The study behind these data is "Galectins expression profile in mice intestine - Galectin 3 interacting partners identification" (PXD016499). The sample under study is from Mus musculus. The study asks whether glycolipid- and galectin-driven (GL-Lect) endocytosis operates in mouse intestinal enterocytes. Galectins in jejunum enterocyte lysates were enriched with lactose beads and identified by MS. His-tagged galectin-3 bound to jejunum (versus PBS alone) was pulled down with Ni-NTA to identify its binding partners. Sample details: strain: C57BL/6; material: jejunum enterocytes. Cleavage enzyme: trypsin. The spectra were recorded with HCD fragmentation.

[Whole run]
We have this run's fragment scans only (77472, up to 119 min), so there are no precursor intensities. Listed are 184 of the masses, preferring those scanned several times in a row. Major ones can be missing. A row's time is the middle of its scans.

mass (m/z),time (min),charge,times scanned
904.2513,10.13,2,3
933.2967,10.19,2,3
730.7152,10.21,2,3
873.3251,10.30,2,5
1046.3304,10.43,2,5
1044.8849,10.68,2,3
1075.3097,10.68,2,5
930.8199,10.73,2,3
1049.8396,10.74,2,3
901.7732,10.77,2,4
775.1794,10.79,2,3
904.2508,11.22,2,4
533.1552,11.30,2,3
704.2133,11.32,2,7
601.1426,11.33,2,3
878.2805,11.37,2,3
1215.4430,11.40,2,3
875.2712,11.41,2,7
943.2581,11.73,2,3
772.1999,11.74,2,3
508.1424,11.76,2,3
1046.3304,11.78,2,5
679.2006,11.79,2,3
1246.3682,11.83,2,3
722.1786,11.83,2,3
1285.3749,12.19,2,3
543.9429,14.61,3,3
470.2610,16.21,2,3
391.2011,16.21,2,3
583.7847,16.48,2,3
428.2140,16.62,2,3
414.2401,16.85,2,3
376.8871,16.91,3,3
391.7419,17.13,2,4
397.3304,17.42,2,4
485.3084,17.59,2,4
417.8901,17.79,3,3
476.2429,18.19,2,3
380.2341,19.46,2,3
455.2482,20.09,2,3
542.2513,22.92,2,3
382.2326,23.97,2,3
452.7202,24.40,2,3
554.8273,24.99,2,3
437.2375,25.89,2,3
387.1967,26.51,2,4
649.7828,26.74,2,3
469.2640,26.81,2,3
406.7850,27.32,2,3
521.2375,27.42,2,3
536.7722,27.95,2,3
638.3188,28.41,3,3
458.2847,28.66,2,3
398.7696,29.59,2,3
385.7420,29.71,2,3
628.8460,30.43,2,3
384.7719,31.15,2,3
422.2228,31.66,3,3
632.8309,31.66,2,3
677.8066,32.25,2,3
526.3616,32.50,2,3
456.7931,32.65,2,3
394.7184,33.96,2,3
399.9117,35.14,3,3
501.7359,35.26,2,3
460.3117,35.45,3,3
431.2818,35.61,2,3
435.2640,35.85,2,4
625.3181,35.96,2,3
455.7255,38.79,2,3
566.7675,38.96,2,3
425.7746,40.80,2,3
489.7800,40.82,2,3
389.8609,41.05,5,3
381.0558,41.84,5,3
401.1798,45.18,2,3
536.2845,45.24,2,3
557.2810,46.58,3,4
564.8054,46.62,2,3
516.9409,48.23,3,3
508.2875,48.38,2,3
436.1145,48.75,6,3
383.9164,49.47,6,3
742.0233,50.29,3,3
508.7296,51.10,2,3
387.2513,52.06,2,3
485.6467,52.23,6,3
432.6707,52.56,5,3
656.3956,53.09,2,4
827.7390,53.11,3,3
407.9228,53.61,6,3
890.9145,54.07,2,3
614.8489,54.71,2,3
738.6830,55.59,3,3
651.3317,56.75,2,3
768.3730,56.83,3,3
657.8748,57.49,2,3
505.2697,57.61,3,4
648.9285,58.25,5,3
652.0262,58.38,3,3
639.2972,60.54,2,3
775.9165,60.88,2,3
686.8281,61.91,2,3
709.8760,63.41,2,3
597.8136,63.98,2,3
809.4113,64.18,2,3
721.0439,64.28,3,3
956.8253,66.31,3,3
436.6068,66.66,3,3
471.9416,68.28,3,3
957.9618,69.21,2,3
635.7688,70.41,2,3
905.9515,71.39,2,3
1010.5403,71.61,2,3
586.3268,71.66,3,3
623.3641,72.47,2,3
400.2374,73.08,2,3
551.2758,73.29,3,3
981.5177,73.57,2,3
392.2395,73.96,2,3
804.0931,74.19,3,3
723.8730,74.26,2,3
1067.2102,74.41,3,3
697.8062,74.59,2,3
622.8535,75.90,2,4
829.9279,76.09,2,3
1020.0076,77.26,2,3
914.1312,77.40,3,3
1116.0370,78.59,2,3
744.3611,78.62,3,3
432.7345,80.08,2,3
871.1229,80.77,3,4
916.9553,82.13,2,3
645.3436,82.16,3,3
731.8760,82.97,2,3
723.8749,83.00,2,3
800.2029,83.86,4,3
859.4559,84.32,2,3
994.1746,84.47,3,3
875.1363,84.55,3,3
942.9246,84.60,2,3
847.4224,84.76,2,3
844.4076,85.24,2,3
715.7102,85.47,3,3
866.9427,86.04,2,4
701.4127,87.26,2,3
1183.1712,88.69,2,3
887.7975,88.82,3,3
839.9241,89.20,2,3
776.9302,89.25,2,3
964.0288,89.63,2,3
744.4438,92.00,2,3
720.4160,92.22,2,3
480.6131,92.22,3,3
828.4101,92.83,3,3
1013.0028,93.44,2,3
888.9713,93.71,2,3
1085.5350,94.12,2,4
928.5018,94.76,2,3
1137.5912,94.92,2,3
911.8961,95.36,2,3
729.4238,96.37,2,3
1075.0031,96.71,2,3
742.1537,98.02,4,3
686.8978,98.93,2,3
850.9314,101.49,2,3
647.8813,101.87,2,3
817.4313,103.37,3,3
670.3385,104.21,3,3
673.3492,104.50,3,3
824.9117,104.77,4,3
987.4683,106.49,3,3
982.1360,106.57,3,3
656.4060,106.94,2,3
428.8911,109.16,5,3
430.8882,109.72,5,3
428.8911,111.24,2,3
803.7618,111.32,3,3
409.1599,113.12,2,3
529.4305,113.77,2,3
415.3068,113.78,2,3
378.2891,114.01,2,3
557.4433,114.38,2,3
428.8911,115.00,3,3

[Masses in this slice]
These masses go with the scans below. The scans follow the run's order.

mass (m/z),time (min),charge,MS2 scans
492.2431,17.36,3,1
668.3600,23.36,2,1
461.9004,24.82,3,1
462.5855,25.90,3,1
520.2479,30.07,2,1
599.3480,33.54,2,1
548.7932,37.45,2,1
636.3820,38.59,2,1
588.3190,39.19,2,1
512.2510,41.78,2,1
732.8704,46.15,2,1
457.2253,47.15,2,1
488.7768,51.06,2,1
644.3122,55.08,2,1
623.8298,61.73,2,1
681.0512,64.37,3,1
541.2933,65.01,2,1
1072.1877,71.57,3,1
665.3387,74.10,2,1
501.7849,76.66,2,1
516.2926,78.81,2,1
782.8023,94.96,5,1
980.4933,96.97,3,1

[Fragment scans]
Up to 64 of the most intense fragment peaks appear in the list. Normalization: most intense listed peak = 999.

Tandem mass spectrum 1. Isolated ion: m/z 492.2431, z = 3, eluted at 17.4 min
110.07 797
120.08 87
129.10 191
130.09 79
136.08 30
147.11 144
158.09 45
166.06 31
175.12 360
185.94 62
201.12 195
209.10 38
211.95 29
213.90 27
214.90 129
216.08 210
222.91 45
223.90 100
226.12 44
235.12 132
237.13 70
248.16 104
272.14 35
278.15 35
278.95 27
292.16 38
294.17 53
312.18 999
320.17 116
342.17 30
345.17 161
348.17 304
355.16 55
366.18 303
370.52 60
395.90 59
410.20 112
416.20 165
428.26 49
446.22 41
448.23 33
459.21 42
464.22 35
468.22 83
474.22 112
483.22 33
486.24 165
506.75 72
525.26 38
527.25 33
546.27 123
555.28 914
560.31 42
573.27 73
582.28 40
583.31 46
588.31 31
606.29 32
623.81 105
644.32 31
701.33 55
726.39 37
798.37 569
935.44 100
Peak identities: 175.12 (y1 +R) | 312.18 (y2 +H) | 583.31 (y4 +RD) | 292.16 (y4^2+) | 506.75 (y9^2+) | 555.28 (y10^2+ +P) | 370.52 (y10^3+) | 623.81 (y11^2+ +H) | 416.20 (y11^3+) | 366.18 (b3 +EVH) | 582.28 (b11^2+) | 158.09 (y1-NH3) | 294.17 (y2-H2O) | 546.27 (y10-H2O^2+) | 348.17 (b3-H2O) | 573.27 (b11-H2O^2+) | 201.12 (a2) | 486.24 (precursor-H2O^3+) | 235.12 (HP internal) | 237.13 (VH internal) | 272.14 (DR internal) | 527.25 (PGSVAD internal) | 110.07 (H immonium)
Rank 1: EVHPGSVADRDHR
Probability correct: 99%

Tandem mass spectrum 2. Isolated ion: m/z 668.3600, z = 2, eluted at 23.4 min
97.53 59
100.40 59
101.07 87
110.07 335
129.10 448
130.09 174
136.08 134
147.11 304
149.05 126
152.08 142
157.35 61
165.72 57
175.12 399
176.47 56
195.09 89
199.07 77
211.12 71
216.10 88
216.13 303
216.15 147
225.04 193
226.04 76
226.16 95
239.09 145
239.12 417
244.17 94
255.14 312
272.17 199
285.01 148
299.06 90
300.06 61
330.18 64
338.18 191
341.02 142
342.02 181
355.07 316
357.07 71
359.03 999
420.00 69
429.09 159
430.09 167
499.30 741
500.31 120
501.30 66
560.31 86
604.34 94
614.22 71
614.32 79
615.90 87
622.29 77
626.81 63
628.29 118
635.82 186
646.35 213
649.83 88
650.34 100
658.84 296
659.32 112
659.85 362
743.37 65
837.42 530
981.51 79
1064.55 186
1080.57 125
Peak identities: 175.12 (y1 +R) | 272.17 (y2 +P) | 499.30 (y4 +LN) | 614.32 (y5 +D) | 743.37 (y6 +E) | 239.12 (b2 +TH) | 338.18 (b3 +V) | 837.42 (b7) | 1064.55 (b9 +LN) | 255.14 (y2-NH3) | 981.51 (y8-NH3) | 1080.57 (y9-NH3) | 211.12 (a2) | 659.85 (precursor-NH3^2+) | 110.07 (H immonium)
Rank 1: THVVREDLNPR
Probability correct: 99%

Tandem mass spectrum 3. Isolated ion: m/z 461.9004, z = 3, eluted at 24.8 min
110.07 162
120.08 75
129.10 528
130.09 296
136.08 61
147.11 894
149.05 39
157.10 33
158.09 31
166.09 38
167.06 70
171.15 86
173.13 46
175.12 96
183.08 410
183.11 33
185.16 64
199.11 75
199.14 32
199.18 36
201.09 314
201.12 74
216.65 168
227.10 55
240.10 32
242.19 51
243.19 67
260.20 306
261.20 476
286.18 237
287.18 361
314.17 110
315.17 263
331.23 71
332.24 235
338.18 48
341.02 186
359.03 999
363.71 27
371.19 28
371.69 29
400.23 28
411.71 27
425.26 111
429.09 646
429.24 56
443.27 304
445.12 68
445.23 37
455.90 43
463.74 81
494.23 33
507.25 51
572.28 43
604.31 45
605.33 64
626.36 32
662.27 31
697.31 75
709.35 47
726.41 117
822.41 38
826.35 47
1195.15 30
Peak identities: none
Rank 1: no confident match

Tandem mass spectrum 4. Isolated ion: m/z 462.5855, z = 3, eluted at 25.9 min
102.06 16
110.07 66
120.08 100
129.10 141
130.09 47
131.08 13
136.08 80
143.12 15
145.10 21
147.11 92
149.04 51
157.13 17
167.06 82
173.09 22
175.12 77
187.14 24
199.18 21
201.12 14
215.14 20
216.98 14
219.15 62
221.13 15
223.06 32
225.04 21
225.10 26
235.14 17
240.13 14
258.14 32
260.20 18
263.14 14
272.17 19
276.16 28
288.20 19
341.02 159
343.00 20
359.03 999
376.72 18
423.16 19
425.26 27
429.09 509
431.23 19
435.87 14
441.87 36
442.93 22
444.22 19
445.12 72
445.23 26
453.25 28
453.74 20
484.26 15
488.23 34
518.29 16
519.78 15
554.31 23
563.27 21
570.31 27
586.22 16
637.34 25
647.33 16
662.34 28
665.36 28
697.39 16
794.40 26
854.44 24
Peak identities: 147.11 (y1 +K) | 276.16 (y2 +E) | 488.23 (y4 +PD) | 854.44 (y7 +TKH) | 484.26 (y8^2+ +I) | 519.78 (y9^2+ +A) | 570.31 (y10^2+ +T) | 129.10 (y1-H2O) | 130.09 (y1-NH3) | 258.14 (y2-H2O) | 219.15 (a2) | 102.06 (E immonium) | 110.07 (H immonium) | 120.08 (F immonium)
Rank 1: VFTAITKHPDEK
Probability correct: 99%

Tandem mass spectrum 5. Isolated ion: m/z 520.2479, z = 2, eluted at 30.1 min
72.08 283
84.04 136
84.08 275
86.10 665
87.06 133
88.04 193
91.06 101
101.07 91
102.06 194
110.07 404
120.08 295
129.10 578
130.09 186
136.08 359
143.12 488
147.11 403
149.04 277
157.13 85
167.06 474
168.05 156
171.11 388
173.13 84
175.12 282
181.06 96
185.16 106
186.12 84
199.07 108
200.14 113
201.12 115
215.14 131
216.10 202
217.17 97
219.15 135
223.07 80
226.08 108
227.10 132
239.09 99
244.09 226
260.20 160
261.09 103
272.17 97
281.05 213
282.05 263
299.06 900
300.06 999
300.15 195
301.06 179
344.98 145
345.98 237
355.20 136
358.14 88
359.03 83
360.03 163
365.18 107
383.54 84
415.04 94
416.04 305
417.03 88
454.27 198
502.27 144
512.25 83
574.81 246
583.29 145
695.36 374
Peak identities: 147.11 (y1 +K) | 365.18 (y3 +AM(+15.99)) | 512.25 (y4 +F) | 583.29 (y5 +A) | 244.09 (b2 +NE) | 358.14 (b3 +N) | 129.10 (y1-H2O) | 130.09 (y1-NH3) | 226.08 (b2-H2O) | 87.06 (a1) | 216.10 (a2) | 72.08 (V immonium) | 84.04 (E-H2O immonium) | 84.08 (K-NH3 immonium) | 102.06 (E immonium) | 120.08 (F immonium)
Rank 1: NENVAFAM(+15.99)K
Probability correct: 99%

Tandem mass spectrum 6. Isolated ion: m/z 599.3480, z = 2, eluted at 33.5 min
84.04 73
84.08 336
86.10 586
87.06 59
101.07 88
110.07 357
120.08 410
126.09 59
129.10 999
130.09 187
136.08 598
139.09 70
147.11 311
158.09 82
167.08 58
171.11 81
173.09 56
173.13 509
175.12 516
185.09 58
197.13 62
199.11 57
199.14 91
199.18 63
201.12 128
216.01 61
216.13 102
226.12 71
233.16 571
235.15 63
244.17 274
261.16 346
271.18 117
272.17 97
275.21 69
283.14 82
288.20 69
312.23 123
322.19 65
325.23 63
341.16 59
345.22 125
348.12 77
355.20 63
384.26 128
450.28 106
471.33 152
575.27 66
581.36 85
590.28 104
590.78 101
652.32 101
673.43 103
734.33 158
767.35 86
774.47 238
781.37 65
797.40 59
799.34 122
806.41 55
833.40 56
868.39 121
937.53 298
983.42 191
Peak identities: 147.11 (y1 +K) | 275.21 (y2 +K) | 471.33 (y4 +PV) | 673.43 (y6 +TT) | 774.47 (y7 +T) | 937.53 (y8 +Y) | 261.16 (b2 +IF) | 129.10 (y1-H2O) | 130.09 (y1-NH3) | 806.41 (b7-H2O) | 233.16 (a2) | 325.23 (PVK internal) | 84.08 (K-NH3 immonium) | 86.10 (L/I immonium) | 120.08 (F immonium) | 136.08 (Y immonium)
Rank 1: IFYTTTPVKK
Probability correct: 99%

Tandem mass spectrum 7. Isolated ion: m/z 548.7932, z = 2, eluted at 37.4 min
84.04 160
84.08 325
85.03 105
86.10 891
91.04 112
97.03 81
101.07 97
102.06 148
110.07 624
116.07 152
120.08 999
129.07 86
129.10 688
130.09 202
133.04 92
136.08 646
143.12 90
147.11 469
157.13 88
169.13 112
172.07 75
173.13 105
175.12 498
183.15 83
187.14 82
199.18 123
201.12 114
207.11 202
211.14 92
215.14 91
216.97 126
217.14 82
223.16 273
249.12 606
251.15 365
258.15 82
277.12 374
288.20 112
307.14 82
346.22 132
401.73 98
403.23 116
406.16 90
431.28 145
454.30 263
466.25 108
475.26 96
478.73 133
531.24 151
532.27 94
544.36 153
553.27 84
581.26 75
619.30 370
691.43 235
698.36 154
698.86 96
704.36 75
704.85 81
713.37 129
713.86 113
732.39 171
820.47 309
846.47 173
Peak identities: 147.11 (y1 +K) | 431.28 (y3 +QR) | 544.36 (y4 +L) | 691.43 (y5 +F) | 820.47 (y6 +E) | 475.26 (y7^2+ +E) | 277.12 (b2 +FE) | 406.16 (b3 +E) | 129.10 (y1-H2O) | 130.09 (y1-NH3) | 401.73 (y6-H2O^2+) | 466.25 (y7-H2O^2+) | 249.12 (a2) | 84.04 (E-H2O immonium) | 84.08 (K-NH3 immonium) | 86.10 (L/I immonium) | 101.07 (Q immonium) | 102.06 (E immonium) | 120.08 (F immonium)
Rank 1: FEEFLQRK
Probability correct: 99%

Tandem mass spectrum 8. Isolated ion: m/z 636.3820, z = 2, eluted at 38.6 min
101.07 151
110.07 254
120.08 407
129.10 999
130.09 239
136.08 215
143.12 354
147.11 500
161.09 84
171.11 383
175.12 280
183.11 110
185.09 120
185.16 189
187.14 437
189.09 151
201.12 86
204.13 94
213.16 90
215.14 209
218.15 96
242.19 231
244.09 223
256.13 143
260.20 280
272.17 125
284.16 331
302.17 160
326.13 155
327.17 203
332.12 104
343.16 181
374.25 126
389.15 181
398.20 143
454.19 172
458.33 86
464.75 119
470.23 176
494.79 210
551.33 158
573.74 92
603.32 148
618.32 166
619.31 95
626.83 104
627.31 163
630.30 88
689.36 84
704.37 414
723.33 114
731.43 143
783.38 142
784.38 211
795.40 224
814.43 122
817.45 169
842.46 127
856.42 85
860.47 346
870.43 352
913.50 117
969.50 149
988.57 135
Peak identities: 147.11 (y1 +K) | 260.20 (y2 +I) | 458.33 (y4 +VV) | 731.43 (y7 +GTD) | 860.47 (y8 +E) | 988.57 (y9 +K) | 494.79 (y9^2+) | 551.33 (y10^2+ +L) | 171.11 (b2 +AV) | 814.43 (b8) | 913.50 (b9 +V) | 129.10 (y1-H2O) | 130.09 (y1-NH3) | 242.19 (y2-H2O) | 842.46 (y8-H2O) | 143.12 (a2)
Rank 1: AVLKEGTDVVIK
Probability correct: 99%

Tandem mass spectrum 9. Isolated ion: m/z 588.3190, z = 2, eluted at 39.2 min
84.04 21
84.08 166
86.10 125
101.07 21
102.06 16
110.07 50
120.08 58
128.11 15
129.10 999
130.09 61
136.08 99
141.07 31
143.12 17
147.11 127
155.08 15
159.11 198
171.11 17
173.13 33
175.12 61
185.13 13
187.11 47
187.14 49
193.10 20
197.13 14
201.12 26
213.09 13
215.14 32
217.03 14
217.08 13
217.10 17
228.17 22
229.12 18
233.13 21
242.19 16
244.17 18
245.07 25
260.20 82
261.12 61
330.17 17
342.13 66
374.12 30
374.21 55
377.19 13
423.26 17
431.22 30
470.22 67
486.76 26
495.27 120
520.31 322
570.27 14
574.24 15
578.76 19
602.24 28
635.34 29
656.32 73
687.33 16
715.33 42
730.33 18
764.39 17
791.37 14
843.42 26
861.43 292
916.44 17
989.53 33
Peak identities: 147.11 (y1 +K) | 260.20 (y2 +L) | 423.26 (y3 +Y) | 520.31 (y4 +P) | 635.34 (y5 +D) | 764.39 (y6 +E) | 861.43 (y7 +P) | 431.22 (y7^2+) | 989.53 (y8 +K) | 495.27 (y8^2+) | 187.11 (b2 +SV) | 656.32 (b6) | 377.19 (b7^2+ +P) | 916.44 (b8 +Y) | 129.10 (y1-H2O) | 130.09 (y1-NH3) | 242.19 (y2-H2O) | 843.42 (y7-H2O) | 486.76 (y8-NH3^2+) | 159.11 (a2) | 213.09 (DP internal) | 217.08 (ED-CO internal) | 228.17 (VK internal) | 233.13 (PY-CO internal) | 245.07 (ED internal) | 261.12 (PY internal) | 342.13 (PED internal) | 374.21 (PYL internal) | 470.22 (KPED internal) | 602.24 (PEDPY internal) | 715.33 (PEDPYL internal) | 84.04 (E-H2O immonium) | 84.08 (K-NH3 immonium) | 86.10 (L/I immonium) | 102.06 (E immonium) | 136.08 (Y immonium)
Rank 1: SVKPEDPYLK
Probability correct: 99%

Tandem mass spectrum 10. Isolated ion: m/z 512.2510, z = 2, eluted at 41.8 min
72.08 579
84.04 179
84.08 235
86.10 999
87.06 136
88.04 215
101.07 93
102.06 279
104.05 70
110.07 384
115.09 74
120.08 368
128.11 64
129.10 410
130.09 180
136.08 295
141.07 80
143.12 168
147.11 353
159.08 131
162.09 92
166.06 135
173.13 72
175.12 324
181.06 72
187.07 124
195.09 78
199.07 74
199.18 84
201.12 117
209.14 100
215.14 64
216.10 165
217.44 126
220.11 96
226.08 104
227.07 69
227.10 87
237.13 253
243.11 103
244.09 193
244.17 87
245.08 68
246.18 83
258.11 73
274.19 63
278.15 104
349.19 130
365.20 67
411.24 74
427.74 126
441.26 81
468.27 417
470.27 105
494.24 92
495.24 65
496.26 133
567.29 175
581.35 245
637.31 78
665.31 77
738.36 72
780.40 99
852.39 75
Relative to scan 5, this peptide measures about 15.99 Da lighter. Shared peaks include scan 5's b2 and y1. Moved by the same mass: scan 5's y3 to 349.19, y4 to 496.26, y5 to 567.29.
Peak identities: 147.11 (y1 +K) | 278.15 (y2 +M) | 349.19 (y3 +A) | 496.26 (y4 +F) | 567.29 (y5 +A) | 244.09 (b2 +NE) | 129.10 (y1-H2O) | 130.09 (y1-NH3) | 226.08 (b2-H2O) | 227.07 (b2-NH3) | 87.06 (a1) | 216.10 (a2) | 72.08 (V immonium) | 84.04 (E-H2O immonium) | 84.08 (K-NH3 immonium) | 102.06 (E immonium) | 104.05 (M immonium) | 120.08 (F immonium)
Rank 1: NENVAFAMK
Probability correct: 99%

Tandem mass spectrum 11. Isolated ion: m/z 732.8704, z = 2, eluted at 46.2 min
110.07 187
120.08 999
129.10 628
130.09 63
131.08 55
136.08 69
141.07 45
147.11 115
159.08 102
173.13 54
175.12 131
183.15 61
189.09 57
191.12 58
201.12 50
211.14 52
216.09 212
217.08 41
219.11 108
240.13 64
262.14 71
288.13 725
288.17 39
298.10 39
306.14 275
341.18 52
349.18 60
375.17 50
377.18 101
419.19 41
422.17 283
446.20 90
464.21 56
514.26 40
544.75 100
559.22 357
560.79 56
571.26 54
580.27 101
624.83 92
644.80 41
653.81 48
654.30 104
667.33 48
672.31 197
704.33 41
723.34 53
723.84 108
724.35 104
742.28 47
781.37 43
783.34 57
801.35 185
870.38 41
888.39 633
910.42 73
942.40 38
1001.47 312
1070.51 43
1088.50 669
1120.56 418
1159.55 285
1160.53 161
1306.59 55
Peak identities: 175.12 (y1 +R) | 781.37 (y7) | 910.42 (y8 +E) | 1120.56 (y10 +PL) | 560.79 (y10^2+) | 624.83 (y11^2+ +K) | 217.08 (b2 +SE) | 667.33 (b6-NH3) | 189.09 (a2) | 724.35 (precursor-NH3^2+) | 136.08 (Y immonium)
Rank 1: SEKPLEDLTGGYR
Probability correct: 90%
Probable second peptide in the scan: GTFASLSELHC(+57.02)DK/2 at m/z 732.84, with 147.11 (y1) | 159.08 (b2) | 262.14 (y2) | 306.14 (b3) | 377.18 (b4) | 422.17 (y3) | 464.21 (b5) | 672.31 (y5) | 801.35 (y6) | 888.39 (y7) | 1001.47 (y8) | 1088.50 (y9)

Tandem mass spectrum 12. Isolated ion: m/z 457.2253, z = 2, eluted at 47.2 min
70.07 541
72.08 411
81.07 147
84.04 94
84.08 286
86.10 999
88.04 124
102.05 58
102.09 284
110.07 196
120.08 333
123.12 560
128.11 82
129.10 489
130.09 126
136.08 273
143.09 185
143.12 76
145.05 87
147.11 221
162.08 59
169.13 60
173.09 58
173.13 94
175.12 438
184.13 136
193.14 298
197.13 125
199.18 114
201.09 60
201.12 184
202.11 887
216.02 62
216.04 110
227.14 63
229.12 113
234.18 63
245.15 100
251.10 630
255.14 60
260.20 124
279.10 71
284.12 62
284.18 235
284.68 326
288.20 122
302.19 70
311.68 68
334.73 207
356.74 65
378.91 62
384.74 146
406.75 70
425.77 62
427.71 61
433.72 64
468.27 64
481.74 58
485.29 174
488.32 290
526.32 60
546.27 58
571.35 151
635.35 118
Peak identities: 175.12 (y1 +R) | 288.20 (y2 +I) | 488.32 (y4 +SI) | 635.35 (y5 +M(+15.99)) | 279.10 (b2 +DY) | 571.35 (y5-CH4SO) | 88.04 (a1) | 251.10 (a2) | 86.10 (L/I immonium) | 136.08 (Y immonium)
Rank 1: DYM(+15.99)SIIR
Probability correct: 95%

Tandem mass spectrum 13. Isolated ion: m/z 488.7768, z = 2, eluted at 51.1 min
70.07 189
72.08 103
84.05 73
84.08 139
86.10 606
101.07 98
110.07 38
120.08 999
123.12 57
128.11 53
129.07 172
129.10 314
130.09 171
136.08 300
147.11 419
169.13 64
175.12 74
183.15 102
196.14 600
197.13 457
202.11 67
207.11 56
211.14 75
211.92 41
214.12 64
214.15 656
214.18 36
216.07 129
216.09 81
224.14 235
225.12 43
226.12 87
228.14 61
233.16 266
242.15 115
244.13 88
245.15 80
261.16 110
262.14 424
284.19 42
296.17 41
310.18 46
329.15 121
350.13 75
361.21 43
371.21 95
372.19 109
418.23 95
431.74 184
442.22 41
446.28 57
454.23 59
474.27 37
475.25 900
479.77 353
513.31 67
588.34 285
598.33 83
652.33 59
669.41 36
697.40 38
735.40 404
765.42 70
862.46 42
Peak identities: 147.11 (y1 +K) | 262.14 (y2 +D) | 361.21 (y3 +V) | 418.23 (y4 +G) | 475.25 (y5 +G) | 588.34 (y6 +L) | 735.40 (y7 +F) | 242.15 (b2 +QI) | 129.10 (y1-H2O) | 130.09 (y1-NH3) | 244.13 (y2-H2O) | 224.14 (b2-H2O) | 225.12 (b2-NH3) | 371.21 (b3-H2O) | 372.19 (b3-NH3) | 598.33 (b6-H2O) | 697.40 (b7-H2O) | 101.07 (a1) | 214.15 (a2) | 479.77 (precursor-H2O^2+) | 214.12 (GGV internal) | 228.14 (LGG internal) | 233.16 (IF-CO internal) | 261.16 (IF internal) | 329.15 (GGVD internal) | 72.08 (V immonium) | 84.05 (Q-NH3 immonium) | 84.08 (K-NH3 immonium) | 86.10 (L/I immonium) | 120.08 (F immonium)
Rank 1: QIFLGGVDK
Probability correct: 99%

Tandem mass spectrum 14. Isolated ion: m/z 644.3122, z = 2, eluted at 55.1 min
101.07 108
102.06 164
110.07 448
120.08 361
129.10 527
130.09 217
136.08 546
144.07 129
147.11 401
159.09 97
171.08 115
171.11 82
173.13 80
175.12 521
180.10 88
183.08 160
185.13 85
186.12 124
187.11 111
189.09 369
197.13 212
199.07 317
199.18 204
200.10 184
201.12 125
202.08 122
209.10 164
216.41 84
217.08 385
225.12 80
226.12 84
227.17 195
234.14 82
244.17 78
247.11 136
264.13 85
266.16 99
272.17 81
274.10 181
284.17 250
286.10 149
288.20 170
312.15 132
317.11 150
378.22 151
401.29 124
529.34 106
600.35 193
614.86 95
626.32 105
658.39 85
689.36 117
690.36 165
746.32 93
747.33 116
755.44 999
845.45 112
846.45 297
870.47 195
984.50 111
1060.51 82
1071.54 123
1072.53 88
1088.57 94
Peak identities: 175.12 (y1 +R) | 288.20 (y2 +L) | 401.29 (y3 +L) | 529.34 (y4 +Q) | 658.39 (y5 +E) | 755.44 (y6 +P) | 378.22 (y6^2+) | 870.47 (y7 +D) | 984.50 (y8 +N) | 1071.54 (y9 +S) | 217.08 (b2 +DT) | 199.07 (b2-H2O) | 286.10 (b3-H2O) | 189.09 (a2) | 317.11 (SND internal) | 101.07 (Q immonium) | 102.06 (E immonium)
Rank 1: DTSNDPEQLLR
Probability correct: 99%

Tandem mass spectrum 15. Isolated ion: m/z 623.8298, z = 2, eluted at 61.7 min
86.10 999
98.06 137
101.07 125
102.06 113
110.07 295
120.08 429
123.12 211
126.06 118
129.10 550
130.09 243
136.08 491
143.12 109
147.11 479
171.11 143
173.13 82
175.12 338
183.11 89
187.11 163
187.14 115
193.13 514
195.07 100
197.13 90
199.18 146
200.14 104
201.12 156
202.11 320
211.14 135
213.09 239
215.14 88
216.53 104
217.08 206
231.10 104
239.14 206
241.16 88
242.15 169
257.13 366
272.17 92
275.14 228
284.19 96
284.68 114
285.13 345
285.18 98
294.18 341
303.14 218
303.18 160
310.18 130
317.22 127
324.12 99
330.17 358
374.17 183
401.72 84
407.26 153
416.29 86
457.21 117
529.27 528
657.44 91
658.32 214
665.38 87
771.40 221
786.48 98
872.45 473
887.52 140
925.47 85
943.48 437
Peak identities: 147.11 (y1 +K) | 317.22 (y3 +AV) | 416.29 (y4 +V) | 657.44 (y6 +LQ) | 786.48 (y7 +E) | 887.52 (y8 +T) | 231.10 (b2 +(+42.01)-ST) | 129.10 (y1-H2O) | 130.09 (y1-NH3) | 213.09 (b2-H2O) | 102.06 (a1) | 86.10 (L/I immonium) | 101.07 (Q immonium)
Rank 1: (+42.01)-STETELQVAVK
Probability correct: 99%

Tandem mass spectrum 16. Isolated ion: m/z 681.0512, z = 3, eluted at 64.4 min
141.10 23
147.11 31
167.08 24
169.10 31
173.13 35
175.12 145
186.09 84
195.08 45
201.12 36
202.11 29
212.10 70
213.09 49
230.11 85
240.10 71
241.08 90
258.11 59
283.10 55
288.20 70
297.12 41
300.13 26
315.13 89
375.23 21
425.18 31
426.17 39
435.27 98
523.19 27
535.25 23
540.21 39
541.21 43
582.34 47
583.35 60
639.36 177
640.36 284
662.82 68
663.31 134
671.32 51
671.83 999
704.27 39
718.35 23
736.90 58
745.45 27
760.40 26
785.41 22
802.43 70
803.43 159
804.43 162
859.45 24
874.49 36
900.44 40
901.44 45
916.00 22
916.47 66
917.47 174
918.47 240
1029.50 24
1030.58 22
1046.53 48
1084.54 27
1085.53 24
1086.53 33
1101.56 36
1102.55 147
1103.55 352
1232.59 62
Peak identities: 147.11 (y1 +K) | 375.23 (y3 +VE) | 745.45 (y7) | 874.49 (y8 +E) | 1030.58 (y10 +GV) | 916.00 (y18^2+)
Rank 1: IPAMTIAKNAGVEGSLIVEK
Probability correct: 90%
Probable second peptide in the scan: QEGQNYGFFLR/2 at m/z 679.83, with 175.12 (y1) | 258.11 (b2) | 288.20 (y2) | 315.13 (b3) | 435.27 (y3) | 582.34 (y4) | 639.36 (y5) | 802.43 (y6) | 916.47 (y7) | 1101.56 (y9)

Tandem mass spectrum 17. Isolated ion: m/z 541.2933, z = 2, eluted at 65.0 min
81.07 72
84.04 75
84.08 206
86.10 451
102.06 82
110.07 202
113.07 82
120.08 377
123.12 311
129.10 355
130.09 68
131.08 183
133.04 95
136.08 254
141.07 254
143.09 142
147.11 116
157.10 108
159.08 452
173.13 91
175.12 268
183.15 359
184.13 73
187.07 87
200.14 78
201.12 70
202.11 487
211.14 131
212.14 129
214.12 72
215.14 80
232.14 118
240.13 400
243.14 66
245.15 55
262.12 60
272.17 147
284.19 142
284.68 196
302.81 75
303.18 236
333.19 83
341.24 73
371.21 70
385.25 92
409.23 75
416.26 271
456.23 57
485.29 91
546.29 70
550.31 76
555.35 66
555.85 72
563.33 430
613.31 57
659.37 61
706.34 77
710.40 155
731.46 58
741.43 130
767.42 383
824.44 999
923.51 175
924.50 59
Peak identities: 175.12 (y1 +R) | 232.14 (y2 +G) | 303.18 (y3 +A) | 416.26 (y4 +L) | 563.33 (y5 +F) | 710.40 (y6 +F) | 767.42 (y7 +G) | 824.44 (y8 +G) | 923.51 (y9 +V) | 159.08 (b2 +GT) | 141.07 (b2-H2O) | 240.13 (b3-H2O) | 131.08 (a2) | 129.10 (VG-CO internal) | 157.10 (VG internal) | 173.13 (TV-CO internal) | 201.12 (TV internal) | 214.12 (VGG internal) | 262.12 (GGF internal) | 86.10 (L/I immonium) | 120.08 (F immonium)
Rank 1: GTVGGFFLAGR
Probability correct: 99%

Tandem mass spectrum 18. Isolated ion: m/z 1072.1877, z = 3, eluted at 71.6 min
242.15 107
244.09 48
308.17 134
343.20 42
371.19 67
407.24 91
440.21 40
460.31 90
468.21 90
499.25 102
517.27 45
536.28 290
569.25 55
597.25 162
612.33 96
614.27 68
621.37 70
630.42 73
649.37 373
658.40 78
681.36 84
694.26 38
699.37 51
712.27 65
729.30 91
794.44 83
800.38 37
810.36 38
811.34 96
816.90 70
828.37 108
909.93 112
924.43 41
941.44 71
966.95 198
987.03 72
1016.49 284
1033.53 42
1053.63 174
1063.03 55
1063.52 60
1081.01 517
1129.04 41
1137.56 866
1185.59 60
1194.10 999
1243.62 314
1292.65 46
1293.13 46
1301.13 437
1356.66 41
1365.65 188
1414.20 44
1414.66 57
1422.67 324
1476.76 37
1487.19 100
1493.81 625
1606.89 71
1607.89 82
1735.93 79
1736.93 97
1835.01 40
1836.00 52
Peak identities: 658.40 (y5) | 1033.53 (y8 +PYD) | 517.27 (y8^2+) | 816.90 (y13^2+) | 909.93 (y15^2+ +GE) | 966.95 (y16^2+ +N) | 1016.49 (y17^2+ +V) | 1081.01 (y18^2+ +E) | 1137.56 (y19^2+ +I) | 1194.10 (y20^2+ +I) | 1243.62 (y21^2+ +V) | 1301.13 (y22^2+ +D) | 1365.65 (y23^2+ +E) | 1422.67 (y24^2+ +N) | 1487.19 (y25^2+ +E) | 242.15 (b3 +AGL) | 371.19 (b4 +E) | 614.27 (b6 +NE) | 729.30 (b7 +D) | 828.37 (b8 +V) | 941.44 (b9 +I) | 1129.04 (y19-NH3^2+) | 1185.59 (y20-NH3^2+) | 1292.65 (y22-NH3^2+) | 1356.66 (y23-H2O^2+) | 1414.20 (y24-NH3^2+) | 468.21 (b5-NH3) | 597.25 (b6-NH3) | 712.27 (b7-NH3) | 810.36 (b8-H2O) | 811.34 (b8-NH3) | 924.43 (b9-NH3) | 343.20 (a4) | 800.38 (a8) | 244.09 (EN internal)
Rank 1: AGLENEDVIIEVNGENVQEEPYDRVVER
Probability correct: 99%

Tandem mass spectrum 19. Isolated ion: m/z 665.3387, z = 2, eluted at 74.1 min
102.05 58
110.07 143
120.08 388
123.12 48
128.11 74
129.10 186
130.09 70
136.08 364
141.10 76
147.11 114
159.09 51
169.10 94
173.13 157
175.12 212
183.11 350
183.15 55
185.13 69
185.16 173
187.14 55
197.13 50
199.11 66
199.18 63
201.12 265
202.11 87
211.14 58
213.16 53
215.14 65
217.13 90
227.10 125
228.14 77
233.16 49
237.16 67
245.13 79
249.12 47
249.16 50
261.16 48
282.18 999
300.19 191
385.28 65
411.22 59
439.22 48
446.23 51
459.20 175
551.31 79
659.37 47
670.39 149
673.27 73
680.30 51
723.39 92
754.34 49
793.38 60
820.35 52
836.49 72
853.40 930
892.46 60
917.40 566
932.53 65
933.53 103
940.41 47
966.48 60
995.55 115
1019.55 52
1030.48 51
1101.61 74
Peak identities: 175.12 (y1 +R) | 673.27 (y5) | 820.35 (y6 +F) | 917.40 (y7 +P) | 459.20 (y7^2+) | 1030.48 (y8 +I) | 201.12 (b2 +VT) | 300.19 (b3 +V) | 853.40 (y7-CH4SO) | 966.48 (y8-CH4SO) | 183.11 (b2-H2O) | 282.18 (b3-H2O) | 173.13 (a2) | 183.15 (IP-CO internal) | 185.16 (VI-CO internal) | 211.14 (IP internal) | 213.16 (VI internal) | 217.13 (PF-CO internal) | 245.13 (PF internal) | 120.08 (F immonium) | 136.08 (Y immonium)
Rank 1: VTVIPFYM(+15.99)GMR
Probability correct: 60%
Alternatives: VTVIPFYMGM(+15.99)R - 35%

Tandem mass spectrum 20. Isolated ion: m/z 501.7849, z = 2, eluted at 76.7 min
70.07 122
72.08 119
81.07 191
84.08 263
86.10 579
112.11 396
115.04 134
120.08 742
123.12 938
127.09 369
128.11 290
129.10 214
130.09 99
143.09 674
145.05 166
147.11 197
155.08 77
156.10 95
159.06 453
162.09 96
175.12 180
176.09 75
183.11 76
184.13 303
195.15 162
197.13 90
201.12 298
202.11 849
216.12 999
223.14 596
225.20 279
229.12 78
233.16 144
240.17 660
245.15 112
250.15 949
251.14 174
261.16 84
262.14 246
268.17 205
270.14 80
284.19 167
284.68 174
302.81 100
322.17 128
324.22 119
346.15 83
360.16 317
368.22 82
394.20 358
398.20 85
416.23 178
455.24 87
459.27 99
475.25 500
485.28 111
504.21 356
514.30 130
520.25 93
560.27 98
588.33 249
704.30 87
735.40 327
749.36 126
Compared with scan 13, the neutral mass is about 26.02 Da heavier. The peaks in common include scan 13's y1, y2, y5, y6 and y7. Shifted by that mass: that scan's b2 to 268.17.
Peak identities: 147.11 (y1 +K) | 262.14 (y2 +D) | 475.25 (y5 +GGV) | 588.33 (y6 +L) | 735.40 (y7 +F) | 155.08 (b1 +(+26.02)-Q) | 268.17 (b2 +I) | 129.10 (y1-H2O) | 130.09 (y1-NH3) | 250.15 (b2-H2O) | 251.14 (b2-NH3) | 398.20 (b3-NH3) | 127.09 (a1) | 240.17 (a2) | 72.08 (V immonium) | 84.08 (K-NH3 immonium) | 86.10 (L/I immonium) | 120.08 (F immonium)
Rank 1: (+26.02)-QIFLGGVDK
Probability correct: 55%
Alternatives: other - 45%

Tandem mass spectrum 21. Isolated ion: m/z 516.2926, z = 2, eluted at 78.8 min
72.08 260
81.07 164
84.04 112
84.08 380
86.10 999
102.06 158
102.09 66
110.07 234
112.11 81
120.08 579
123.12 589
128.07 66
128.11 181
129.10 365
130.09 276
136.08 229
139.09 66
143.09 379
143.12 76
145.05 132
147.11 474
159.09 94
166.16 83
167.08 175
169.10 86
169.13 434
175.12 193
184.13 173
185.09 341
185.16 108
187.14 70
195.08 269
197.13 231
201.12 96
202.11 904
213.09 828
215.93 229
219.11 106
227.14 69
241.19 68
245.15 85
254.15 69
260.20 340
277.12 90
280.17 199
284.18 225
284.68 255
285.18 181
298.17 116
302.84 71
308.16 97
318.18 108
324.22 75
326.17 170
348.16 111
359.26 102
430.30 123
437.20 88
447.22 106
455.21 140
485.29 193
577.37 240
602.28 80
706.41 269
Peak identities: 147.11 (y1 +K) | 260.20 (y2 +I) | 359.26 (y3 +V) | 430.30 (y4 +A) | 577.37 (y5 +F) | 706.41 (y6 +E) | 213.09 (b2 +(+26.02)-EG) | 326.17 (b3 +L) | 455.21 (b4 +E) | 602.28 (b5 +F) | 129.10 (y1-H2O) | 130.09 (y1-NH3) | 195.08 (b2-H2O) | 308.16 (b3-H2O) | 437.20 (b4-H2O) | 128.07 (a1) | 185.09 (a2) | 298.17 (a3) | 219.11 (FA internal) | 277.12 (EF internal) | 318.18 (FAV internal) | 348.16 (EFA internal) | 447.22 (GLEF internal) | 72.08 (V immonium) | 84.04 (E-H2O immonium) | 84.08 (K-NH3 immonium) | 86.10 (L/I immonium) | 102.06 (E immonium) | 120.08 (F immonium)
Rank 1: (+26.02)-EGLEFAVIK
Probability correct: 80%
Alternatives: other - 20%

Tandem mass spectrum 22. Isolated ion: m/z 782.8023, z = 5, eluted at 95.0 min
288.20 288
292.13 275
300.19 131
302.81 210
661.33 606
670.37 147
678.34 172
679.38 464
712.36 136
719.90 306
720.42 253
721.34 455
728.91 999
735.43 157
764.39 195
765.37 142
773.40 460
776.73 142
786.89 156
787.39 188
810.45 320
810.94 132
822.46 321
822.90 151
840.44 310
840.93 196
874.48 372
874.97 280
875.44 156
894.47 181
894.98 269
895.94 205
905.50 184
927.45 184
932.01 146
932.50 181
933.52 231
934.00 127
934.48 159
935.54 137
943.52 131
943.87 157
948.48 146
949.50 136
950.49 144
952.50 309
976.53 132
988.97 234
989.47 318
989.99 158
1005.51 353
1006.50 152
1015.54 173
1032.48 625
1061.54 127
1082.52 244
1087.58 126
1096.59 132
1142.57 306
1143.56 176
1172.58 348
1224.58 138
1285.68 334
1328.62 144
Peak identities: 288.20 (y2 +LR) | 678.34 (y6) | 948.48 (y9 +AQA) | 1005.51 (y10 +G) | 1142.57 (y11 +H) | 786.89 (y14^2+ +MLW) | 895.94 (y16^2+ +FA) | 988.97 (y18^2+ +GE) | 1032.48 (y19^2+ +S) | 764.39 (y21^3+ +QV) | 875.44 (y24^3+ +AVY) | 679.38 (b12^2+) | 728.91 (b13^2+ +V) | 810.45 (b14^2+ +Y) | 874.48 (b15^2+ +Q) | 661.33 (y6-NH3) | 712.36 (y13-H2O^2+) | 670.37 (b12-H2O^2+) | 719.90 (b13-H2O^2+) | 292.13 (YQ internal) | 787.39 (y14^2+ iso1) | 989.47 (y18^2+ iso1)
Rank 1: EVKDKHPELPLAVYQVSGEFAMLWHGAQAGAFDLR
Probability correct: 90%

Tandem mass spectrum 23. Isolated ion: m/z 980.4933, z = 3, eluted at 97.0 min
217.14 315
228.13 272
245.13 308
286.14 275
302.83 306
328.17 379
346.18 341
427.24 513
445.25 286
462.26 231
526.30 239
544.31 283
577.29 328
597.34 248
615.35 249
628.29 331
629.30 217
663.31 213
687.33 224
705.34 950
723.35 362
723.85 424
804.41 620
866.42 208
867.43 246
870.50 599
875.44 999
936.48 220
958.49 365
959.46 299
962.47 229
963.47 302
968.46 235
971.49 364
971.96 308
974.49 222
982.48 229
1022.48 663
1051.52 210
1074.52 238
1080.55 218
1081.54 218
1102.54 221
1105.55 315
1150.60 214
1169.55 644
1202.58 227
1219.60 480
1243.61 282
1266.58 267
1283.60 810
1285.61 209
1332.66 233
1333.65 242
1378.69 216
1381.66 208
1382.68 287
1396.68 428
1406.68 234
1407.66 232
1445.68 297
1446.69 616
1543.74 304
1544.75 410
Peak identities: 462.26 (y4) | 577.29 (y5 +D) | 705.34 (y6 +Q) | 804.41 (y7 +V) | 875.44 (y8 +A) | 1022.48 (y9 +M(+15.99)) | 1169.55 (y10 +F) | 1283.60 (y11 +N) | 1396.68 (y12 +L) | 1543.74 (y13 +F) | 245.13 (b2 +LM) | 346.18 (b3 +T) | 445.25 (b4 +V) | 544.31 (b5 +V) | 615.35 (b6 +A) | 687.33 (y6-H2O) | 1105.55 (y10-CH4SO) | 1219.60 (y11-CH4SO) | 1266.58 (y11-NH3) | 328.17 (b3-H2O) | 427.24 (b4-H2O) | 526.30 (b5-H2O) | 597.34 (b6-H2O) | 1378.69 (b14-H2O) | 217.14 (a2) | 974.49 (precursor-H2O^3+) | 228.13 (LN internal) | 1544.75 (y13 iso1)
Rank 1: LMTVVAGPDPVNTTFLNFM(+15.99)AVQDDTVK
Probability correct: 99%

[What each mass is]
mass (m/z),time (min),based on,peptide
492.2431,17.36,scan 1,EVHPGSVADRDHR
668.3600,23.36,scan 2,THVVREDLNPR
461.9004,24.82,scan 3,not assigned
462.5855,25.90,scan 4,VFTAITKHPDEK
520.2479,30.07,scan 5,NENVAFAM(+15.99)K
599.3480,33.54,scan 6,IFYTTTPVKK
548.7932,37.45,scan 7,FEEFLQRK
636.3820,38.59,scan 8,AVLKEGTDVVIK
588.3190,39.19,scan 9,SVKPEDPYLK
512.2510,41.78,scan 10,NENVAFAMK
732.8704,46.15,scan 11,SEKPLEDLTGGYR
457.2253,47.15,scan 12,DYM(+15.99)SIIR
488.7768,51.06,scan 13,QIFLGGVDK
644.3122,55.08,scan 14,DTSNDPEQLLR
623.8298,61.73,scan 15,(+42.01)-STETELQVAVK
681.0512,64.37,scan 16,IPAMTIAKNAGVEGSLIVEK
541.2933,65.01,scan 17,GTVGGFFLAGR
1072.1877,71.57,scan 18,AGLENEDVIIEVNGENVQEEPYDRVVER
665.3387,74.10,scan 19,VTVIPFYM(+15.99)GMR (site uncertain)
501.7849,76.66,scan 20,(+26.02)-QIFLGGVDK (uncertain)
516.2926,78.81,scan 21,(+26.02)-EGLEFAVIK (uncertain)
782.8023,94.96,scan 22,EVKDKHPELPLAVYQVSGEFAMLWHGAQAGAFDLR
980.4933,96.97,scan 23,LMTVVAGPDPVNTTFLNFM(+15.99)AVQDDTVK